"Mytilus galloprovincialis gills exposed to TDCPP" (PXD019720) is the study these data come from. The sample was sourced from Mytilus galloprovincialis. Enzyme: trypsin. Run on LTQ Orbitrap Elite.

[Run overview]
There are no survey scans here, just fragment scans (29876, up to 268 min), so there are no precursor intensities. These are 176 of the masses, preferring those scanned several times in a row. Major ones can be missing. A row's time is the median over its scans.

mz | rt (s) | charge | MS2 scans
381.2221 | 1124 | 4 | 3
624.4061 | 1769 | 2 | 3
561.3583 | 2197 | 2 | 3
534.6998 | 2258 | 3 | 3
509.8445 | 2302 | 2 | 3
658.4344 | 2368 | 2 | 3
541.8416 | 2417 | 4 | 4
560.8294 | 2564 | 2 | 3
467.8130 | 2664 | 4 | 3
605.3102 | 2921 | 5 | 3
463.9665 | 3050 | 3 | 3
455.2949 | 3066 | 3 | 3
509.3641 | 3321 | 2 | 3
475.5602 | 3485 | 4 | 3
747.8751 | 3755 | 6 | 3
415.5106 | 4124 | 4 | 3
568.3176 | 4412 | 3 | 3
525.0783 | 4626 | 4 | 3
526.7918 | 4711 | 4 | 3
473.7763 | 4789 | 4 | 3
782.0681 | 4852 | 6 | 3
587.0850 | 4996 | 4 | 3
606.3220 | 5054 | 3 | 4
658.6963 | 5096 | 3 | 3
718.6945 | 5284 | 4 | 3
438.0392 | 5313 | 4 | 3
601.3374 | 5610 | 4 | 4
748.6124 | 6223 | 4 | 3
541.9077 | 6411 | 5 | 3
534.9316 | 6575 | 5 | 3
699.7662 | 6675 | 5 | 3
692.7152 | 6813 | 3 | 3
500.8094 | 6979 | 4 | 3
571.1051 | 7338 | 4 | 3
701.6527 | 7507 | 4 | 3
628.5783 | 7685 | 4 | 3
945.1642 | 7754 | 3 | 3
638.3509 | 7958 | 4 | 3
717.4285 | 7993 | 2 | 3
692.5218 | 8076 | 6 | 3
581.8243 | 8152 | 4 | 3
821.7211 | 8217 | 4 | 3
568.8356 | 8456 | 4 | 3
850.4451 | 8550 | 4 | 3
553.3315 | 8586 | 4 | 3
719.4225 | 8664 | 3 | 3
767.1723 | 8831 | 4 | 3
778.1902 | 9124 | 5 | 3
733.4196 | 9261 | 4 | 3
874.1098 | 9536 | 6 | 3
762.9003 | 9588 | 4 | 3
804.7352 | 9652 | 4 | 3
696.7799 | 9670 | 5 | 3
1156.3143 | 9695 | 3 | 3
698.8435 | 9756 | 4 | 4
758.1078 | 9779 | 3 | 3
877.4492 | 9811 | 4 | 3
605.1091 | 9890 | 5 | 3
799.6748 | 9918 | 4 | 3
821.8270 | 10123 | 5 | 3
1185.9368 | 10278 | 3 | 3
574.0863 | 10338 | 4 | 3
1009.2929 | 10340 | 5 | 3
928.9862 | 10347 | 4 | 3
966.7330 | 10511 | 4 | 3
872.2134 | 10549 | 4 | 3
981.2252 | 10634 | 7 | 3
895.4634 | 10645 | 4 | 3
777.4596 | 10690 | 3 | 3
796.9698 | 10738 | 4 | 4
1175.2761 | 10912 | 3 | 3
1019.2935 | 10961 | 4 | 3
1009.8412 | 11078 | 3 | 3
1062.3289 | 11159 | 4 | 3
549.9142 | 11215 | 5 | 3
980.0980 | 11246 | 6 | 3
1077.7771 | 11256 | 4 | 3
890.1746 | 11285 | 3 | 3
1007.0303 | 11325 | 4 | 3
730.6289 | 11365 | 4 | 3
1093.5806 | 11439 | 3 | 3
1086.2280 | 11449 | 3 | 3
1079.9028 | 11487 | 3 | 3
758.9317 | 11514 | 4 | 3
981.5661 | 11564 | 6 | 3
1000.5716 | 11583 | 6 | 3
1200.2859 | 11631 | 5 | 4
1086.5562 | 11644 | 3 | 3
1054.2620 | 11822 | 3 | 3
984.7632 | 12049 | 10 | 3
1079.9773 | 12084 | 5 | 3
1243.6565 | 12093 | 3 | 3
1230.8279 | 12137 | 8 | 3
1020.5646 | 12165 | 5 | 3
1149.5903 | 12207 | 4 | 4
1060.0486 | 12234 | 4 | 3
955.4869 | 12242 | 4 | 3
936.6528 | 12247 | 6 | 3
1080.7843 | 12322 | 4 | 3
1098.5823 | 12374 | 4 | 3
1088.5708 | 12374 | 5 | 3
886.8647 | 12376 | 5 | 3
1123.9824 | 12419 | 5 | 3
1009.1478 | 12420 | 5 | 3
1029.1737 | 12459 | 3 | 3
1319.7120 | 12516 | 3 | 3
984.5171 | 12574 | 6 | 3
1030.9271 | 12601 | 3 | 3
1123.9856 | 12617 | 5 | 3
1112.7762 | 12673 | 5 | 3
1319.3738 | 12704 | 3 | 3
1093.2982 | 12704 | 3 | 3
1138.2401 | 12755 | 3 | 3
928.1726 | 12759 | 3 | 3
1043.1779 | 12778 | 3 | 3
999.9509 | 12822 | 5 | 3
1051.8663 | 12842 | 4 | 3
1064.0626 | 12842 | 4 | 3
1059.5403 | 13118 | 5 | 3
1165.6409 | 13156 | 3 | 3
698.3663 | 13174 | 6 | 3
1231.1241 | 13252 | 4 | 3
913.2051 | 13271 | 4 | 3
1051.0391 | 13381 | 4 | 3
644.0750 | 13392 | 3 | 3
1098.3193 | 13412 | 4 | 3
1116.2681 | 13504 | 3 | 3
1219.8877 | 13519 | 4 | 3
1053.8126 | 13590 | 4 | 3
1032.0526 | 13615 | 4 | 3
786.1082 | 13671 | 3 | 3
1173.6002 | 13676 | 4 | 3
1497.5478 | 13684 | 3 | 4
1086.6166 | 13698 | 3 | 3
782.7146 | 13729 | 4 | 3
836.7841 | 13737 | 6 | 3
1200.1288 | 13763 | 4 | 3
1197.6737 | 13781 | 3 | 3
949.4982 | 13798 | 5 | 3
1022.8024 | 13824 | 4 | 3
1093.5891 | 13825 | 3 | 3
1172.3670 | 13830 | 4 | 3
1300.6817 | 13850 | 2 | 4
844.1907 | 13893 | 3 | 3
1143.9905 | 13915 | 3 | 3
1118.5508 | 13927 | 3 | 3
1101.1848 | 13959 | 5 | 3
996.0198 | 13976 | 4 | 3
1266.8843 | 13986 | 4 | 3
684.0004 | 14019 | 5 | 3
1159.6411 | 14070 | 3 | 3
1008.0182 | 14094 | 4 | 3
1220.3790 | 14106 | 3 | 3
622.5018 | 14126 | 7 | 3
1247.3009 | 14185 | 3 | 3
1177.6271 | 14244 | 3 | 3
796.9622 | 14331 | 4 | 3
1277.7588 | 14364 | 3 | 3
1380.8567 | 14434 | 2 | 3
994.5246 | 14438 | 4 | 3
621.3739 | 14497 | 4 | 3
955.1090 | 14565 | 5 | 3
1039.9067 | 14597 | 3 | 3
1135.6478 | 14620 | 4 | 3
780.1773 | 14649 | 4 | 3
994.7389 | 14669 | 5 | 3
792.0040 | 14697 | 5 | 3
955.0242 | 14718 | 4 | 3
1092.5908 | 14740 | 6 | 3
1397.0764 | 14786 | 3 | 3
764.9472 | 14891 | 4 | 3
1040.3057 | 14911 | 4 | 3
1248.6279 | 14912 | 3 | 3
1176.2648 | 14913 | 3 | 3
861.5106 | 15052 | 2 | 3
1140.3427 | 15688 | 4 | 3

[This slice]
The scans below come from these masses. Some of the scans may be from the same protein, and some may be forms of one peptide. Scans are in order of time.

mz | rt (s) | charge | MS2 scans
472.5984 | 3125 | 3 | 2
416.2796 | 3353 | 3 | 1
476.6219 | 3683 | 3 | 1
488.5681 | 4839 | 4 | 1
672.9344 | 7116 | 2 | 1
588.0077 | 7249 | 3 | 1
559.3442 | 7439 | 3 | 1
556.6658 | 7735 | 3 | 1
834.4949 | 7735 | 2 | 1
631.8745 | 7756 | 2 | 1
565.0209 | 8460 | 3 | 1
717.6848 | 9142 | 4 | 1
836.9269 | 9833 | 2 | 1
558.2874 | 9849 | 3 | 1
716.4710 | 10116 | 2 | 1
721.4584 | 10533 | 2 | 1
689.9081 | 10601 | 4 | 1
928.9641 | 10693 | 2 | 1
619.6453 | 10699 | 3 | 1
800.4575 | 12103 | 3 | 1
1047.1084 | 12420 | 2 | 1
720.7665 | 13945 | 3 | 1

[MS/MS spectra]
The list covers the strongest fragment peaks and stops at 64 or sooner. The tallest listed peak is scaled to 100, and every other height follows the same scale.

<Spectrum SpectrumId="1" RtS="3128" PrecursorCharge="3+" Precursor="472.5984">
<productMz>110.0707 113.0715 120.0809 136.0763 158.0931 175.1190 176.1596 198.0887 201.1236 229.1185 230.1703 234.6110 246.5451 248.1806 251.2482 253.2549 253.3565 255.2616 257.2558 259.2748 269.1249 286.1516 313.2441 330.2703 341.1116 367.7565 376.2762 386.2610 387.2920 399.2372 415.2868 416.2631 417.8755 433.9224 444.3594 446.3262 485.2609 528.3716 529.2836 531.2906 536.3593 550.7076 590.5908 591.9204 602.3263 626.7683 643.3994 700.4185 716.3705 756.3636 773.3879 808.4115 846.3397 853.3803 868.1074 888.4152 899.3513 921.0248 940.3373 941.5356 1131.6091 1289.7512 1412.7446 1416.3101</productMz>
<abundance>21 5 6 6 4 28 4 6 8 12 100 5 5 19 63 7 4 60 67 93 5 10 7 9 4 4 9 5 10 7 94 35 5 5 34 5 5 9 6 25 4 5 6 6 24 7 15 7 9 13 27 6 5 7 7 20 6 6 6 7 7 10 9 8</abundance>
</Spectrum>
Candidate peptides: {"GK(+229.16)LDGNADLQR": "99%"}
Source protein: Isocitrate dehydrogenase [NADP] (I1VYX4)
Ions assigned:
ion	m/z
y1	175.1190
y3	416.2631
y4	531.2906
y5	602.3263
y6	716.3705
y7	773.3879
y8	888.4152
b2	415.2868
b3	528.3716
b4	643.3994
b5	700.4185
y1-NH3	158.0931
y2-NH3	286.1516
y3-NH3	399.2372
y7-NH3	756.3636
a2	387.2920
intact tag	230.1703

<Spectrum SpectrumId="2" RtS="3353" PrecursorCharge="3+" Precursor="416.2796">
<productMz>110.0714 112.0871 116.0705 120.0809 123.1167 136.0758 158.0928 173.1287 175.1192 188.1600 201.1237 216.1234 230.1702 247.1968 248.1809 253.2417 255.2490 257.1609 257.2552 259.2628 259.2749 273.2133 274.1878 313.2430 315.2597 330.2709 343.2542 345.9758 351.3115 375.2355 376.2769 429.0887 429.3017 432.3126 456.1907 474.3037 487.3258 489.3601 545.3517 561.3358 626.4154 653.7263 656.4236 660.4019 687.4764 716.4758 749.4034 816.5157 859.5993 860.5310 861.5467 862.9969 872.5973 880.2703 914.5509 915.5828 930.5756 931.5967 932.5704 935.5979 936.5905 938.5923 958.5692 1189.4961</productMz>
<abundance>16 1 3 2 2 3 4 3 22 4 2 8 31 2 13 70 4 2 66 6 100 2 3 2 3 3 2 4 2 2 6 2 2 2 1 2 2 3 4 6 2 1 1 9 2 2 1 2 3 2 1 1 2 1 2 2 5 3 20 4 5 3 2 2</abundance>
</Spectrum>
Candidate peptides: {"(+229.16)-K(+229.16)VSVTVR": "90%"}
Source protein: Cytosol aminopeptidase (MGAL_10B092340A, A0A8B6DRY9)
Ions assigned:
ion	m/z
y1	175.1192
y2	274.1878
y3	375.2355
y4	474.3037
y5	561.3358
y6	660.4019
b4	872.5973
b5++	487.3258
y1-NH3	158.0928
y2-NH3	257.1609
imm R-NH3	112.0871
intact tag	230.1702

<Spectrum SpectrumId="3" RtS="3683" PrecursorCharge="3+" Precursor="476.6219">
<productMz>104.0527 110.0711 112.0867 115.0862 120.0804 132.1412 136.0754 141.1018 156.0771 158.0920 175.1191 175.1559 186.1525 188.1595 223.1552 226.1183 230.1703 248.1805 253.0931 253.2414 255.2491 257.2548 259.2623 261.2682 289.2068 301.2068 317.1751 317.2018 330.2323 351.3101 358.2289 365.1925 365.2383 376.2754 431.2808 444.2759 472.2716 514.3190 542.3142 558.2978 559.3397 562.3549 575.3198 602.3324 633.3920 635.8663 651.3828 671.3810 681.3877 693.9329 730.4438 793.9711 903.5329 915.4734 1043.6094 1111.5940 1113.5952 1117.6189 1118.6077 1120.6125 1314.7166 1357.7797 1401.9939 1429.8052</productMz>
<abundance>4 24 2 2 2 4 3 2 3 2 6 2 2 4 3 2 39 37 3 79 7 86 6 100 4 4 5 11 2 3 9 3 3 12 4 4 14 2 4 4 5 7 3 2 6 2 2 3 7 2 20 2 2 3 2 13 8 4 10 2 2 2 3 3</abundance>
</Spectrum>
Candidate peptides: {"(+229.16)-SPQRPAWK(+229.16)": "90%"}
Source protein: VWFA domain-containing protein (MGAL_10B079265, A0A8B6FVB6)
Ions assigned:
ion	m/z
y1	376.2754
y2	562.3549
y3	633.3920
y4	730.4438
b1	317.2018
b3	542.3142
b4-NH3	681.3877
a1	289.2068
a3	514.3190
imm R-NH3	112.0867
intact tag	230.1703

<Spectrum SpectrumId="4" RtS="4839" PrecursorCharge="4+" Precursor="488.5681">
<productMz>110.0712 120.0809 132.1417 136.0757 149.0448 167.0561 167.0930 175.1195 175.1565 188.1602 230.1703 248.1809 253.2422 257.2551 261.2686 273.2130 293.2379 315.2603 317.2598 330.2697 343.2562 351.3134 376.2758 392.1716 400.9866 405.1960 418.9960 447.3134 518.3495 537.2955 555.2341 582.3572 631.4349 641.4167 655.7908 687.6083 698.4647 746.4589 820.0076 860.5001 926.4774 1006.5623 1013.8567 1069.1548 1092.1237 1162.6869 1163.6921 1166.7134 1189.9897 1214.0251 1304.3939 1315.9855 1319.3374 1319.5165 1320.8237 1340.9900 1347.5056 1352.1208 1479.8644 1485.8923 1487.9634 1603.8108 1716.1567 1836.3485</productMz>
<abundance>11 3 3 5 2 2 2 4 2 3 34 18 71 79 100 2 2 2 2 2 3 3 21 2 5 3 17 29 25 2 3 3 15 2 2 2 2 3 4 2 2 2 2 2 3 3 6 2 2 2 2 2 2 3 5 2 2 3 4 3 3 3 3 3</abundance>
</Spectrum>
Candidate peptides: {"(+229.16)-K(+229.16)K(+229.16)FNDLAAK(+229.16)": "99%"}
Source protein: High mobility group protein B1 (MGAL_10B052836, A0A8B6BX65)
Ions assigned:
ion	m/z
y1	376.2758
y2	447.3134
y3	518.3495
y4	631.4349
y5	746.4589
y6	860.5001
b5	1320.8237
imm F	120.0809
intact tag	230.1703

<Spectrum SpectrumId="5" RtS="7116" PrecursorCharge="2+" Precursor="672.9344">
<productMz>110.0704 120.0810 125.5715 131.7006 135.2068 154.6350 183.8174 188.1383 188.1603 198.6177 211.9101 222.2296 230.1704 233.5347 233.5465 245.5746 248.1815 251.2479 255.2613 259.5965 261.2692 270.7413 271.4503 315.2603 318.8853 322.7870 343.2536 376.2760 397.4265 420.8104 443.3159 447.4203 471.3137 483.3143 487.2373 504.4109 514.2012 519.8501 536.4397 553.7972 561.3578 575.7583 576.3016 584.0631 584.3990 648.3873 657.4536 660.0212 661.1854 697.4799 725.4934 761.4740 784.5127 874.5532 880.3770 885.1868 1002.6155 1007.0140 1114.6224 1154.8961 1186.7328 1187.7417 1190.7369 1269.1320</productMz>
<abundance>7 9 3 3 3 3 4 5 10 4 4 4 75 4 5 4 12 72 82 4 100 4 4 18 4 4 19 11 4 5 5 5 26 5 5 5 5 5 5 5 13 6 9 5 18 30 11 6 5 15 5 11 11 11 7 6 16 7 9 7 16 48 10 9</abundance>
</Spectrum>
Candidate peptides: unassigned

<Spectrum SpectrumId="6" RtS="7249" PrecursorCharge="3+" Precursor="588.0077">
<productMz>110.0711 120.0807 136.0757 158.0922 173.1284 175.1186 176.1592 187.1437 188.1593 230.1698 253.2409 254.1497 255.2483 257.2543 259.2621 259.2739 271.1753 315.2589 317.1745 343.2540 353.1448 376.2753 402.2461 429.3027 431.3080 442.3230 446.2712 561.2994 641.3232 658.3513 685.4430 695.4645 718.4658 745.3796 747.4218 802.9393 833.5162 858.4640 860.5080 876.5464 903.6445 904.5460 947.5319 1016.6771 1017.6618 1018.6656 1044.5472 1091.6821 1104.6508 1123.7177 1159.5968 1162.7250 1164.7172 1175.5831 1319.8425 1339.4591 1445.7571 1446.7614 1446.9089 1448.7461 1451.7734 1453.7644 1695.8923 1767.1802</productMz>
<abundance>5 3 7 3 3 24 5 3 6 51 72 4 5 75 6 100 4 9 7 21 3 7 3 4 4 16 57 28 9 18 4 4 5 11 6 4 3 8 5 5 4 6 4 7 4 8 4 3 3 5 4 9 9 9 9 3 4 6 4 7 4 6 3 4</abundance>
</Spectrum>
Candidate peptides: {"(+229.16)-K(+229.16)MWLSPN(+0.98)GTIR": "99%"}
Source protein: Isocitrate dehydrogenase [NADP] (I1VYX4)
Ions assigned:
ion	m/z
y1	175.1186
y4	446.2712
y5	561.2994
y6	658.3513
y7	745.3796
y8	858.4640
y9	1044.5472
y10	1175.5831
b2	718.4658
b3	904.5460
b5	1104.6508
y1-NH3	158.0922
y2-NH3	271.1753
y6-NH3	641.3232
a3	876.5464
intact tag	230.1698

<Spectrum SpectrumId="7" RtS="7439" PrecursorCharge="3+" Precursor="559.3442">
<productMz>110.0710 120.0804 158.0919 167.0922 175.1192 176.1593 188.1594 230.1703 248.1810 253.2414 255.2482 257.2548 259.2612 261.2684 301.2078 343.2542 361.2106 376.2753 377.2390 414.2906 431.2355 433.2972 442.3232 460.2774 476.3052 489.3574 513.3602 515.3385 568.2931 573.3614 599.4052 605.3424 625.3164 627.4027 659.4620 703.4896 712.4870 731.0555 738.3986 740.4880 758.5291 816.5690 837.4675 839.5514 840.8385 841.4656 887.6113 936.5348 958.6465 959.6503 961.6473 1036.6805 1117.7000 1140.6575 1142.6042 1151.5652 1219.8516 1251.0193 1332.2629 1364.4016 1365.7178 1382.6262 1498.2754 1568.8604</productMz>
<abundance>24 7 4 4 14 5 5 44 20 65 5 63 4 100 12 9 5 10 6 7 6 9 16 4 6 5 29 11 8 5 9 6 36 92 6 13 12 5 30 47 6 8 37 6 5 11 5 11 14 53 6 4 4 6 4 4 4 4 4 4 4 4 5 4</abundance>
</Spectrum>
Candidate peptides: {"(+229.16)-LVANLVVLGHQQR": "99%"}
Source protein: RING-type E3 ubiquitin transferase (MGAL_10B066650, A0A8B6ES16)
Ions assigned:
ion	m/z
y1	175.1192
y3	431.2355
y4	568.2931
y5	625.3164
y6	738.3986
y7	837.4675
y8	936.5348
b1	343.2542
b2	442.3232
b3	513.3602
b4	627.4027
b5	740.4880
b6	839.5514
y1-NH3	158.0919
a4	599.4052
a5	712.4870
imm H	110.0710
intact tag	230.1703

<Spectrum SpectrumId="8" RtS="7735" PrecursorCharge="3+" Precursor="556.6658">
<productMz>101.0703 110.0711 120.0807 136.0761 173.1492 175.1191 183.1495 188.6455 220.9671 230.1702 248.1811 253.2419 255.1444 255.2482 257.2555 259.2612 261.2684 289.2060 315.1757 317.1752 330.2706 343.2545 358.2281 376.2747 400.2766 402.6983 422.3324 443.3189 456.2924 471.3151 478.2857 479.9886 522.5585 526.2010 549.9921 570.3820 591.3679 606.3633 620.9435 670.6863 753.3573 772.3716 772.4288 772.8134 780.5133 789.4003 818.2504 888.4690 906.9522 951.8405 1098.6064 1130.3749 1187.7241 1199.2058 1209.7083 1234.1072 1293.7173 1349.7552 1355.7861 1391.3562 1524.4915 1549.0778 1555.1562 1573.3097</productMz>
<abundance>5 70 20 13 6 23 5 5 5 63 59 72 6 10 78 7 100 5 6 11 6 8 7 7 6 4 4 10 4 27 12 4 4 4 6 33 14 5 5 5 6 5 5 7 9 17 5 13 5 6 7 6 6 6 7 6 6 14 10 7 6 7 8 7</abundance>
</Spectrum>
Candidate peptides: {"(+229.16)-QIVPIVQQQMVR": "99%"}
Source protein: Uncharacterized protein (MGAL_10B019303, A0A8B6C9C6)
Ions assigned:
ion	m/z
y1	175.1191
y6	789.4003
y7	888.4690
y9	1098.6064
b1	358.2281
b2	471.3151
b3	570.3820
b5	780.5133
y6-NH3	772.3716
y11-NH3	1293.7173
a2	443.3189
imm Q	101.0703
intact tag	230.1702

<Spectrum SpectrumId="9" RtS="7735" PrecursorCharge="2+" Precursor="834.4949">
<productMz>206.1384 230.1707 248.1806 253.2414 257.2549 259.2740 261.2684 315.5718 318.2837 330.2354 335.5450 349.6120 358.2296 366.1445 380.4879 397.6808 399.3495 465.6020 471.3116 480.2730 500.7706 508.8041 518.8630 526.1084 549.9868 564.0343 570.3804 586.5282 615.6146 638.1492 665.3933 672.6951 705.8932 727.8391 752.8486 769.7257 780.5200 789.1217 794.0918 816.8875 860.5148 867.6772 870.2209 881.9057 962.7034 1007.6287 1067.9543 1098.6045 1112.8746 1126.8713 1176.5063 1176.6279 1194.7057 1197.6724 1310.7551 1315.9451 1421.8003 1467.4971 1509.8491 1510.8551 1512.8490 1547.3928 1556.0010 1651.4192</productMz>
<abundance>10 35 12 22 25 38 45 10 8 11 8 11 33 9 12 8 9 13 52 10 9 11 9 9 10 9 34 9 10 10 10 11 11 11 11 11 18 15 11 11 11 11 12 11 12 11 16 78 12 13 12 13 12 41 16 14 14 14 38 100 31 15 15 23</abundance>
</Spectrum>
The same neutral mass as scan 8, at another charge and at about the same time. The peaks in common include that scan's b1, b2, b3, b5 and y9.
Candidate peptides: {"(+229.16)-QIVPIVQQQMVR": "90%"}
Source protein: Uncharacterized protein (MGAL_10B019303, A0A8B6C9C6)
Ions assigned:
ion	m/z
y9	1098.6045
y10	1197.6724
y11	1310.7551
b1	358.2296
b2	471.3116
b3	570.3804
b5	780.5200
a1	330.2354
intact tag	230.1707

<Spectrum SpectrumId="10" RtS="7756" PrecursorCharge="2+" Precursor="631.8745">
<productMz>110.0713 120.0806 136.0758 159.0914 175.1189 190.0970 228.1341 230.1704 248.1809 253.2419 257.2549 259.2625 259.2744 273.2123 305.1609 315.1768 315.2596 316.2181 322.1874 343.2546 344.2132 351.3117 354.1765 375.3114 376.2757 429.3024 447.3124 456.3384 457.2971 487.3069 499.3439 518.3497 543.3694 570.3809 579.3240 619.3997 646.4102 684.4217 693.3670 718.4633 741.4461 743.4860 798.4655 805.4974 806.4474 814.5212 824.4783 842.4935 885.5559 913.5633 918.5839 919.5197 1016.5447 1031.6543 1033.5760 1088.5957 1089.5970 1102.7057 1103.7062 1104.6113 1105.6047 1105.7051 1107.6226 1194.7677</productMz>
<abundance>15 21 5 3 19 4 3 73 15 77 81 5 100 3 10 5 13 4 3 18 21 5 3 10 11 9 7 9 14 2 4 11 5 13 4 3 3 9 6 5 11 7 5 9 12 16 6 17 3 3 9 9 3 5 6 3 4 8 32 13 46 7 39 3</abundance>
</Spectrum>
Candidate peptides: {"(+229.16)-NILNGTVFR": "99%"}
Source protein: Isocitrate dehydrogenase [NADP] (I1VYX4)
Ions assigned:
ion	m/z
y1	175.1189
y2	322.1874
y5	579.3240
y6	693.3670
y7	806.4474
b1	344.2132
b2	457.2971
b3	570.3809
b4	684.4217
b5	741.4461
b6	842.4935
y2-NH3	305.1609
b6-H2O	824.4783
a1	316.2181
a2	429.3024
imm F	120.0806
intact tag	230.1704

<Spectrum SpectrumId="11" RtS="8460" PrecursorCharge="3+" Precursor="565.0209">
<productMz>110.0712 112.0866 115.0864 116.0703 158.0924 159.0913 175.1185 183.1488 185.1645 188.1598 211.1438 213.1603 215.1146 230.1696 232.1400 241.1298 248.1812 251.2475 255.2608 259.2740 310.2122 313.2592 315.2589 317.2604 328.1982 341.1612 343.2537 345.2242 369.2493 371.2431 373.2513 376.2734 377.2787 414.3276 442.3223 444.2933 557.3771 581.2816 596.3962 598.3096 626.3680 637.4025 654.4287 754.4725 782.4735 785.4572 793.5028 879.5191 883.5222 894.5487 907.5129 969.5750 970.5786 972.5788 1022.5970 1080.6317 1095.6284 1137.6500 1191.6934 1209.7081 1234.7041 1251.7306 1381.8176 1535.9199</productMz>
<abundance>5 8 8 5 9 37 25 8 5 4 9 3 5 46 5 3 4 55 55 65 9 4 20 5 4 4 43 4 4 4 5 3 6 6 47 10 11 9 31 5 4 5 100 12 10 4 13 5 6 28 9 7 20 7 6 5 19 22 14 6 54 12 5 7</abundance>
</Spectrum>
Candidate peptides: {"(+229.16)-LVPGWTRPIVIGR": "99%"}
Source protein: Isocitrate dehydrogenase [NADP] (I1VYX4)
Ions assigned:
ion	m/z
y1	175.1185
y2	232.1400
y3	345.2242
y4	444.2933
y5	557.3771
y6	654.4287
y11	1251.7306
y11++	626.3680
b1	343.2537
b2	442.3223
b4	596.3962
b5	782.4735
b6	883.5222
y1-NH3	158.0924
y2-NH3	215.1146
y3-NH3	328.1982
y6-NH3	637.4025
y7-NH3	793.5028
y8-NH3	894.5487
y9-NH3	1080.6317
y10-NH3	1137.6500
y11-NH3	1234.7041
b7-NH3	1022.5970
a1	315.2589
a2	414.3276
int(PI-CO)	183.1488
int(IV-CO)	185.1645
int(PI)	211.1438
int(IV)	213.1603
int(PIV)	310.2122
int(PGW)	341.1612
int(PGWTR)	598.3096
imm R-NH3	112.0866
imm W	159.0913
intact tag	230.1696

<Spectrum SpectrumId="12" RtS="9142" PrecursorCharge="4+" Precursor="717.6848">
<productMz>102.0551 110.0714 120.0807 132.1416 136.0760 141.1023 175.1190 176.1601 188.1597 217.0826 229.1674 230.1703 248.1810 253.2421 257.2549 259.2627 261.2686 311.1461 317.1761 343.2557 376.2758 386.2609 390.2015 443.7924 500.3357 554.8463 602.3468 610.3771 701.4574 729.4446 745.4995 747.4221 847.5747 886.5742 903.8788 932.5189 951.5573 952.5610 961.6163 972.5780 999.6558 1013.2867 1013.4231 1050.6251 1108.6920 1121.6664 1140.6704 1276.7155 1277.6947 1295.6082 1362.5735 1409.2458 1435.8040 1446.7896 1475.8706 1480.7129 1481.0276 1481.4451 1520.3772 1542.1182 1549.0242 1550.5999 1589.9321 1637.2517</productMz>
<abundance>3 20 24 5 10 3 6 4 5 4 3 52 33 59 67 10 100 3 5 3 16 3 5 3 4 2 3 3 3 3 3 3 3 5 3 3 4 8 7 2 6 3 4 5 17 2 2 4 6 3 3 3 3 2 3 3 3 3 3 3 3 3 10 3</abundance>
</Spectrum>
Candidate peptides: {"(+229.16)-GK(+229.16)EILFLSENAVFNNK(+229.16)K(+229.16)": "99%"}
Source protein: glucose-6-phosphate 1-epimerase (MGAL_10B009087, A0A8B6ES54)
Ions assigned:
ion	m/z
y1	376.2758
y3	847.5747
y4	961.6163
y5	1108.6920
y5++	554.8463
b4	886.5742
b4++	443.7924
b5	999.6558
b5++	500.3357
b9	1475.8706
b10	1589.9321
b9-H2O++	729.4446
a3	745.4995
imm E	102.0551
imm F	120.0807
intact tag	230.1703

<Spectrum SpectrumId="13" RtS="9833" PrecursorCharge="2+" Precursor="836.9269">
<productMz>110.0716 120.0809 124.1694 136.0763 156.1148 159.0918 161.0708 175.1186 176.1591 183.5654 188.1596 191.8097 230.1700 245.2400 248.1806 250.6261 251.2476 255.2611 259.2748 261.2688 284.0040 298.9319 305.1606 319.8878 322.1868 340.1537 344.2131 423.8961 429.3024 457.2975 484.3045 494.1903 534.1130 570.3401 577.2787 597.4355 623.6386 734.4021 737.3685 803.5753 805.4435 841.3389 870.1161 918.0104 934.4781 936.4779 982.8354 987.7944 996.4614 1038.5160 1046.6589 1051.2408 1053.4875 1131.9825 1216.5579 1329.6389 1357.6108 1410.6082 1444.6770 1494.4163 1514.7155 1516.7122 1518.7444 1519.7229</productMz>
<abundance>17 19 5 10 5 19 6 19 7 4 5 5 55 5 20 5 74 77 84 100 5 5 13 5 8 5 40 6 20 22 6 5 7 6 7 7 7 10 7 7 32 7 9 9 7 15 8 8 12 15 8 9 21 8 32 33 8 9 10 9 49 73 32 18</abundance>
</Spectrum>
Candidate peptides: {"(+229.16)-NIYGGAMTQWFR": "99%"}
Source protein: Collagen, type II, alpha (MGAL_10B034337, A0A8B6FD83)
Ions assigned:
ion	m/z
y1	175.1186
y2	322.1868
y5	737.3685
y8	996.4614
y9	1053.4875
y10	1216.5579
y11	1329.6389
b1	344.2131
b2	457.2975
b5	734.4021
b6	805.4435
b7	936.4779
y2-NH3	305.1606
a2	429.3024
imm F	120.0809
imm Y	136.0763
imm W	159.0918
intact tag	230.1700

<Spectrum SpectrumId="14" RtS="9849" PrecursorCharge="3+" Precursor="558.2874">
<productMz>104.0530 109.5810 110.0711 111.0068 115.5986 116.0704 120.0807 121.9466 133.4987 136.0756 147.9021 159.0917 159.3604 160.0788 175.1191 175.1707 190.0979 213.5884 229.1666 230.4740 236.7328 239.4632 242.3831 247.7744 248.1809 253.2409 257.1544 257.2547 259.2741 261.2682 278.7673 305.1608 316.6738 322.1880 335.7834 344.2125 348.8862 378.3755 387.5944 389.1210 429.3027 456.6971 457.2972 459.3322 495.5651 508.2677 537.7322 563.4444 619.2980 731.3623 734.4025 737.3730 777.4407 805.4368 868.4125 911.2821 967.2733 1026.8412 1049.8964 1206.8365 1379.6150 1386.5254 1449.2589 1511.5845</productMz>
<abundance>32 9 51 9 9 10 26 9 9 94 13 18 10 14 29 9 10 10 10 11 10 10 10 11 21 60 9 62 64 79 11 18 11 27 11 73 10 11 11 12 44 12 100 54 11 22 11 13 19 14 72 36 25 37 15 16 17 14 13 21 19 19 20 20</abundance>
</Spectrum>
Same neutral mass as scan 13, at another charge and at about the same time. The peaks in common include that scan's b1, b2, b5, b6, y1, y2 and y5.
Candidate peptides: {"(+229.16)-NIYGGAMTQWFR": "99%"}
Source protein: Collagen, type II, alpha (MGAL_10B034337, A0A8B6FD83)
Ions assigned:
ion	m/z
y1	175.1191
y2	322.1880
y3	508.2677
y5	737.3730
y6	868.4125
b1	344.2125
b2	457.2972
b5	734.4025
b6	805.4368
y2-NH3	305.1608
y4-NH3	619.2980
a2	429.3027
a6	777.4407
imm M	104.0530
imm F	120.0807
imm Y	136.0756
imm W	159.0917

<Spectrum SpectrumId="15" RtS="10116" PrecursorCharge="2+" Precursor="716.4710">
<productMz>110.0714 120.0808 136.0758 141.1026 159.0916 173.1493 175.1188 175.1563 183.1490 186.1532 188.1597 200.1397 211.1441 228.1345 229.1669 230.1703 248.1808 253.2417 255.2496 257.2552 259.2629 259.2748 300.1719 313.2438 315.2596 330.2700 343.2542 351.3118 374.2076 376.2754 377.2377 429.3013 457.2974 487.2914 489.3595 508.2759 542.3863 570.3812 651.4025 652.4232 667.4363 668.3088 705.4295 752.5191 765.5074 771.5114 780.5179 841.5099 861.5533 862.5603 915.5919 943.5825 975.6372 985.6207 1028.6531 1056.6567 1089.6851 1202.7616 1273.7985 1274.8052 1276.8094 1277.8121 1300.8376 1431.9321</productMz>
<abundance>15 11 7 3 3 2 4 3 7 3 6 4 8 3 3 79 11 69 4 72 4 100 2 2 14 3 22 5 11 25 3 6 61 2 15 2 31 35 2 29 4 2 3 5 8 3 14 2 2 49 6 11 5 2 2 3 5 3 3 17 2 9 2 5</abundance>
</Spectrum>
Candidate peptides: {"(+229.16)-LNLPIYIK(+229.16)": "99%"}
Source protein: Cytosol aminopeptidase (MGAL_10B092340A, A0A8B6DRY9)
Ions assigned:
ion	m/z
y1	376.2754
y2	489.3595
y3	652.4232
y4	765.5074
y5	862.5603
y6	975.6372
y7	1089.6851
b1	343.2542
b2	457.2974
b3	570.3812
b4	667.4363
b5	780.5179
b6	943.5825
b7	1056.6567
a1	315.2596
a2	429.3013
a3	542.3863
a5	752.5191
a6	915.5919
p	1431.9321
int(LP-CO)	183.1490
int(NL-CO)	200.1397
int(LP)	211.1441
int(NL)	228.1345
int(PIY)	374.2076
int(LPIY)	487.2914
imm Y	136.0758
intact tag	230.1703

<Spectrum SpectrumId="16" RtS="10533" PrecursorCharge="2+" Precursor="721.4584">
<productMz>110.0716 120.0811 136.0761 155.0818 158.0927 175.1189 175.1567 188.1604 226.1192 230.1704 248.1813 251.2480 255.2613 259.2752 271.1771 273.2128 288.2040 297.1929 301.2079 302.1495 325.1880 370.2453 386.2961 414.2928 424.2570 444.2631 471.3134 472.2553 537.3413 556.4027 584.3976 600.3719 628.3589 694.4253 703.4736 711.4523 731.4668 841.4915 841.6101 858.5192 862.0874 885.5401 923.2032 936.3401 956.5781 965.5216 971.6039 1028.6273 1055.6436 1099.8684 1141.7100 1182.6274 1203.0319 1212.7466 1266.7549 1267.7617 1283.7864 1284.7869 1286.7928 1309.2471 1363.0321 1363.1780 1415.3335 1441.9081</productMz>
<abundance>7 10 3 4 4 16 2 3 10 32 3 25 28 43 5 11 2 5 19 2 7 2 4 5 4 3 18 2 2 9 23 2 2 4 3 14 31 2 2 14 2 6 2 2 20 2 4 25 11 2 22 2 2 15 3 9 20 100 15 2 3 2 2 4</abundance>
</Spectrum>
Candidate peptides: {"(+229.16)-ALGIFPGAVVLR": "99%"}
Source protein: RING-type E3 ubiquitin transferase (MGAL_10B066650, A0A8B6ES16)
Ions assigned:
ion	m/z
y1	175.1189
y2	288.2040
y7	711.4523
y8	858.5192
y9	971.6039
y10	1028.6273
y11	1141.7100
b1	301.2079
b2	414.2928
b3	471.3134
b4	584.3976
b5	731.4668
b7	885.5401
b8	956.5781
b9	1055.6436
y1-NH3	158.0927
y2-NH3	271.1771
y3-NH3	370.2453
y7-NH3	694.4253
y8-NH3	841.4915
a1	273.2128
a2	386.2961
a4	556.4027
a5	703.4736
p	1441.9081
int(PG)	155.0818
int(PGA)	226.1192
int(FPG)	302.1495
int(PGAV)	325.1880
int(PGAVV)	424.2570
int(PGAVVL)	537.3413
imm F	120.0811
intact tag	230.1704

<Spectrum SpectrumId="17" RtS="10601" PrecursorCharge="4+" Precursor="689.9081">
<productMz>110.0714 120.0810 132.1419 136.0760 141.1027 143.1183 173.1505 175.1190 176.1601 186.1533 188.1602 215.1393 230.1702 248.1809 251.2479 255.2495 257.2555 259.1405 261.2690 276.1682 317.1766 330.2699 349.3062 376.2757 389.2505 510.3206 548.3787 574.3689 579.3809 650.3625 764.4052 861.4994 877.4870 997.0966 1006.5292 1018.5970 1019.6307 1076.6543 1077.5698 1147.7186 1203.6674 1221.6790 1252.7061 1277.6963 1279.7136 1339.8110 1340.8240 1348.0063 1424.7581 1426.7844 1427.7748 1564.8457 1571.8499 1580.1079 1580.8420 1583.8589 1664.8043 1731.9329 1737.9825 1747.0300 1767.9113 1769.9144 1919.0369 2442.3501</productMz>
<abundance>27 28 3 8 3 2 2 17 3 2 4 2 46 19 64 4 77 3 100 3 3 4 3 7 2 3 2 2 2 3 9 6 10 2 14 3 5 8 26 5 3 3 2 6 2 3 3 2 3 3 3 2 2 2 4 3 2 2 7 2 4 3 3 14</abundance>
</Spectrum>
Candidate peptides: {"(+229.16)-K(+229.16)FVADGVFK(+229.16)AELNNFLTR": "99%"}
Source protein: 40S ribosomal protein S3 (MGAL_10B073729, A0A8B6DCE2)
Ions assigned:
ion	m/z
y1	175.1190
y2	276.1682
y3	389.2505
y5	650.3625
y6	764.4052
y7	877.4870
y8	1006.5292
y9	1077.5698
y13	1737.9825
b5	1019.6307
b5++	510.3206
b6	1076.6543
b12++	997.0966
b17+++	861.4994
y2-NH3	259.1405
y5-NH3++	317.1766
imm F	120.0810
intact tag	230.1702

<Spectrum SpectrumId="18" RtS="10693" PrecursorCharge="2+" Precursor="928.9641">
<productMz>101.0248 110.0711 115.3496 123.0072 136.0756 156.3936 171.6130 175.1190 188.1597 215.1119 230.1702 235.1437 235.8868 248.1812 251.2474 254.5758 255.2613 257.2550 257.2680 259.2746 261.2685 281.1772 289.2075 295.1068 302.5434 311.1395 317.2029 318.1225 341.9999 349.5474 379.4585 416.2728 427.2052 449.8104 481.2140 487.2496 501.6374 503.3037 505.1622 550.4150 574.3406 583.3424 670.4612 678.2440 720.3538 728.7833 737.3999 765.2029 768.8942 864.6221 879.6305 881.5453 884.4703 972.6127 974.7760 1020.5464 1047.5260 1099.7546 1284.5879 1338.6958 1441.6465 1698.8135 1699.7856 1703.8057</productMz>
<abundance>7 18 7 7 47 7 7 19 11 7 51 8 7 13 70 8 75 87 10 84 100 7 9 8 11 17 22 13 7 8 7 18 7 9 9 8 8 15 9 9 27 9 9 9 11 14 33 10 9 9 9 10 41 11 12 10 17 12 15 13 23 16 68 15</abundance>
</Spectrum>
Candidate peptides: {"(+229.16)-SVSAYFYYLAQC(+57.02)R": "99%"}
Source protein: High mobility group protein B1 (MGAL_10B052836, A0A8B6BX65)
Ions assigned:
ion	m/z
y1	175.1190
y11	1441.6465
b1	317.2029
b2	416.2728
b3	503.3037
b4	574.3406
b5	737.3999
b6	884.4703
b7	1047.5260
y2-NH3	318.1225
a1	289.2075
imm Y	136.0756
intact tag	230.1702

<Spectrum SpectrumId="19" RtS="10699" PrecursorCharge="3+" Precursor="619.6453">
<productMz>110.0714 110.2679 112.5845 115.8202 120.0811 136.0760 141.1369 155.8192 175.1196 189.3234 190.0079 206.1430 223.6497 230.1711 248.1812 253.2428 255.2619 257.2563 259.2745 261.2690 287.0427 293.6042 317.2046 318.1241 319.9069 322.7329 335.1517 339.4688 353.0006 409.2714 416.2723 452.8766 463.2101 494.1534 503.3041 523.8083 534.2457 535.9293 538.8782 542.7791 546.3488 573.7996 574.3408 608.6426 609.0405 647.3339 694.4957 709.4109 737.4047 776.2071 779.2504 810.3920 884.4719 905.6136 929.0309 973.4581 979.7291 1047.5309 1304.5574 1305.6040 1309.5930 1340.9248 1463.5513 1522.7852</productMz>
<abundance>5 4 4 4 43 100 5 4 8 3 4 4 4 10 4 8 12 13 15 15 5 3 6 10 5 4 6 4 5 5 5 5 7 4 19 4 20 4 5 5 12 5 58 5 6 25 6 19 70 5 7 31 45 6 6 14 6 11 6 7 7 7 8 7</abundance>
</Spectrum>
Same neutral mass as scan 18, in a different charge state and at about the same time. The peaks in common include that scan's b1, b2, b3, b4, b5, b6, b7 and y1.
Candidate peptides: {"(+229.16)-SVSAYFYYLAQC(+57.02)R": "99%"}
Source protein: High mobility group protein B1 (MGAL_10B052836, A0A8B6BX65)
Ions assigned:
ion	m/z
y1	175.1196
y2	335.1517
y3	463.2101
y4	534.2457
y5	647.3339
y6	810.3920
y7	973.4581
b1	317.2046
b2	416.2723
b3	503.3041
b4	574.3408
b5	737.4047
b6	884.4719
b7	1047.5309
b11	1522.7852
y2-NH3	318.1241
a4	546.3488
a5	709.4109
imm F	120.0811
imm Y	136.0760
intact tag	230.1711

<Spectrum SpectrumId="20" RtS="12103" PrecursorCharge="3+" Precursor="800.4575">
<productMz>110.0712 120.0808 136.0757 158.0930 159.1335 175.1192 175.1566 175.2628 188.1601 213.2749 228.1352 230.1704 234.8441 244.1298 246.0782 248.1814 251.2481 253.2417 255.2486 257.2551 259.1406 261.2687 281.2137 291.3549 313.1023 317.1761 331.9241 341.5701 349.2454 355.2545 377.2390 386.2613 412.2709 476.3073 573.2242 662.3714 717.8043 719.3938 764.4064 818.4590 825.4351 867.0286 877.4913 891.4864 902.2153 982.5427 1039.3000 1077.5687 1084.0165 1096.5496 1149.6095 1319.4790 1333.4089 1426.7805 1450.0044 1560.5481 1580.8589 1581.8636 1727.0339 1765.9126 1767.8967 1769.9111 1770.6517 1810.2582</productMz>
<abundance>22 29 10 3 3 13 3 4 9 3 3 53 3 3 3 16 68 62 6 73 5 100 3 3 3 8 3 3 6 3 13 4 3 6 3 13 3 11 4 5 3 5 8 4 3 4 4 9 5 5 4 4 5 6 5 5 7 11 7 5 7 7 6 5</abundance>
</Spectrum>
Against scan 17, the neutral mass is about 357.25 Da lighter. Shared peaks include that scan's y1, y6, y7 and y9. Moved by the same mass: scan 17's b5 to 662.3714 (b4 here), b6 to 719.3938 (b5 here).
Candidate peptides: {"(+229.16)-FVADGVFK(+229.16)AELNNFLTR": "95%"}
Source protein: 40S ribosomal protein S3 (MGAL_10B073729, A0A8B6DCE2)
Ions assigned:
ion	m/z
y1	175.1192
y6	764.4064
y7	877.4913
y9	1077.5687
b1	377.2390
b2	476.3073
b4	662.3714
b5	719.3938
b6	818.4590
y1-NH3	158.0930
y2-NH3	259.1406
a1	349.2454
imm F	120.0808
intact tag	230.1704

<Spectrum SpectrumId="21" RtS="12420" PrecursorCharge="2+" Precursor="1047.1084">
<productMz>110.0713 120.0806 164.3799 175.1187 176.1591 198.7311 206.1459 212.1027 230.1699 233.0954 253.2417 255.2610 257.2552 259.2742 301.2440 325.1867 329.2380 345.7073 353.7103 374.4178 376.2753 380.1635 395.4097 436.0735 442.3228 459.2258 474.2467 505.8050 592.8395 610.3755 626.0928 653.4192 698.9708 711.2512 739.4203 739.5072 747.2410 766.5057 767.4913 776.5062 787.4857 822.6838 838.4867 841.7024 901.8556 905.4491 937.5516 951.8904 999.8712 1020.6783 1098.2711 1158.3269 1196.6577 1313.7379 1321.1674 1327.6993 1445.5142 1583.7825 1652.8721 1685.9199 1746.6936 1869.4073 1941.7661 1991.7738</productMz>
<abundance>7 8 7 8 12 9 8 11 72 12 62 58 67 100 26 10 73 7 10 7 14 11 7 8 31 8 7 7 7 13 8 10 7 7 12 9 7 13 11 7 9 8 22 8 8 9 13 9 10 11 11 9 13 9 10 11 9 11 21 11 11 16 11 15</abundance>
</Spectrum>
Candidate peptides: {"(+229.16)-VIPNLMSATVVEFSK(+229.16)": "99%"}
Source protein: UBC core domain-containing protein (MGAL_10B037495, A0A8B6EK71)
Ions assigned:
ion	m/z
y1	376.2753
y3	610.3755
y4	739.4203
y5	838.4867
y6	937.5516
y9	1196.6577
y10	1327.6993
b1	329.2380
b2	442.3228
b4	653.4192
b5	766.5057
a1	301.2440
int(IPN)	325.1867
imm F	120.0806
intact tag	230.1699

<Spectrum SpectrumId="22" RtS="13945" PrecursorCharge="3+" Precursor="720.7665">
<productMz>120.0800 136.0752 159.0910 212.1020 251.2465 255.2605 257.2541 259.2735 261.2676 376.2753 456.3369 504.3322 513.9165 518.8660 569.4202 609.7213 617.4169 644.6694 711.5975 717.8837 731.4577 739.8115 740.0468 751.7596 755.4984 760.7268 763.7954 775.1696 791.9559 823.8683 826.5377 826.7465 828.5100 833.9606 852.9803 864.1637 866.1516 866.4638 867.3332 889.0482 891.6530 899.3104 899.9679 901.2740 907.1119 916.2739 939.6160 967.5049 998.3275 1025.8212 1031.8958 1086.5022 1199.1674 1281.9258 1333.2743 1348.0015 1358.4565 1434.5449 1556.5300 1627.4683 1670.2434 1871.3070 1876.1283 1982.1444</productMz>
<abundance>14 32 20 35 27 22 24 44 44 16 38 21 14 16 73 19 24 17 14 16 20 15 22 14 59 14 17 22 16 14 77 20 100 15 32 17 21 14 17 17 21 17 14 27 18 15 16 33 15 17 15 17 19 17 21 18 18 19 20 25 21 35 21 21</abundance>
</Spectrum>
Candidate peptides: {"(+229.16)-LLLWALETYPNLQK(+229.16)": "99%"}
Source protein: UBC core domain-containing protein (MGAL_10B037495, A0A8B6EK71)
Ions assigned:
ion	m/z
y1	376.2753
y2	504.3322
y3	617.4169
y4	731.4577
y5	828.5100
y12++	852.9803
b2	456.3369
b3	569.4202
b4	755.4984
b5	826.5377
b6	939.6160
imm Y	136.0752
imm W	159.0910

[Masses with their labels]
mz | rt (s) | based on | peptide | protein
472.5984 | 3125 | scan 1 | GK(+229.16)LDGNADLQR | Isocitrate dehydrogenase [NADP] (I1VYX4)
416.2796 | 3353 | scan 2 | (+229.16)-K(+229.16)VSVTVR | Cytosol aminopeptidase (A0A8B6DRY9)
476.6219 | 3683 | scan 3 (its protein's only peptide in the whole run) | (+229.16)-SPQRPAWK(+229.16) | VWFA domain-containing protein (A0A8B6FVB6) (rests on one peptide)
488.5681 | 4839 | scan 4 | (+229.16)-K(+229.16)K(+229.16)FNDLAAK(+229.16) | High mobility group protein B1 (A0A8B6BX65)
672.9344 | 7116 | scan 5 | unlabelled | -
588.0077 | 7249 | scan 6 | (+229.16)-K(+229.16)MWLSPN(+0.98)GTIR | Isocitrate dehydrogenase [NADP] (I1VYX4)
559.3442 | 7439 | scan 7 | (+229.16)-LVANLVVLGHQQR | RING-type E3 ubiquitin transferase (A0A8B6ES16)
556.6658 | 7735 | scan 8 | (+229.16)-QIVPIVQQQMVR | Uncharacterized protein (A0A8B6C9C6)
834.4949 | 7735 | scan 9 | (+229.16)-QIVPIVQQQMVR | Uncharacterized protein (A0A8B6C9C6)
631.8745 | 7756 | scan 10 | (+229.16)-NILNGTVFR | Isocitrate dehydrogenase [NADP] (I1VYX4)
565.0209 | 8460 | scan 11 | (+229.16)-LVPGWTRPIVIGR | Isocitrate dehydrogenase [NADP] (I1VYX4)
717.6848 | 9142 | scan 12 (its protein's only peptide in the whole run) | (+229.16)-GK(+229.16)EILFLSENAVFNNK(+229.16)K(+229.16) | glucose-6-phosphate 1-epimerase (A0A8B6ES54) (rests on one peptide)
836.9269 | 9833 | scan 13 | (+229.16)-NIYGGAMTQWFR | Collagen, type II, alpha (A0A8B6FD83)
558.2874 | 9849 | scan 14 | (+229.16)-NIYGGAMTQWFR | Collagen, type II, alpha (A0A8B6FD83)
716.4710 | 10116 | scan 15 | (+229.16)-LNLPIYIK(+229.16) | Cytosol aminopeptidase (A0A8B6DRY9)
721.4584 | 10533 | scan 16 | (+229.16)-ALGIFPGAVVLR | RING-type E3 ubiquitin transferase (A0A8B6ES16)
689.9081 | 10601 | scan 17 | (+229.16)-K(+229.16)FVADGVFK(+229.16)AELNNFLTR | 40S ribosomal protein S3 (A0A8B6DCE2)
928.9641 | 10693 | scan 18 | (+229.16)-SVSAYFYYLAQC(+57.02)R | High mobility group protein B1 (A0A8B6BX65)
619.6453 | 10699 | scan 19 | (+229.16)-SVSAYFYYLAQC(+57.02)R | High mobility group protein B1 (A0A8B6BX65)
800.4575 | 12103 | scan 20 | (+229.16)-FVADGVFK(+229.16)AELNNFLTR | 40S ribosomal protein S3 (A0A8B6DCE2)
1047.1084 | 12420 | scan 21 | (+229.16)-VIPNLMSATVVEFSK(+229.16) | UBC core domain-containing protein (A0A8B6EK71)
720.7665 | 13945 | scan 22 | (+229.16)-LLLWALETYPNLQK(+229.16) | UBC core domain-containing protein (A0A8B6EK71)

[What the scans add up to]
- Scans 1, 6, 10 and 11: 4 peptides of Isocitrate dehydrogenase [NADP] (I1VYX4). These scans cover residues 128-147, 158-170 and 381-391 of its 448 residues.
- Scans 2 and 15: 2 peptides of Cytosol aminopeptidase (MGAL_10B092340A, A0A8B6DRY9). These scans cover residues 251-257 and 343-350 of its 540 residues.
- Scans 4, 18 and 19: 2 peptides of High mobility group protein B1 (MGAL_10B052836, A0A8B6BX65). These scans cover residues 19-31 and 64-72 of its 206 residues.
- Scans 7 and 16: 2 peptides of RING-type E3 ubiquitin transferase (MGAL_10B066650, A0A8B6ES16). These scans cover residues 139-150 and 432-444 of its 859 residues.
- Scans 17 and 20: 2 peptides of 40S ribosomal protein S3 (MGAL_10B073729, A0A8B6DCE2). These scans cover residues 10-27 of its 243 residues.
- Scans 21 and 22: 2 peptides of UBC core domain-containing protein (MGAL_10B037495, A0A8B6EK71). These scans cover residues 318-332 and 351-364 of its 703 residues.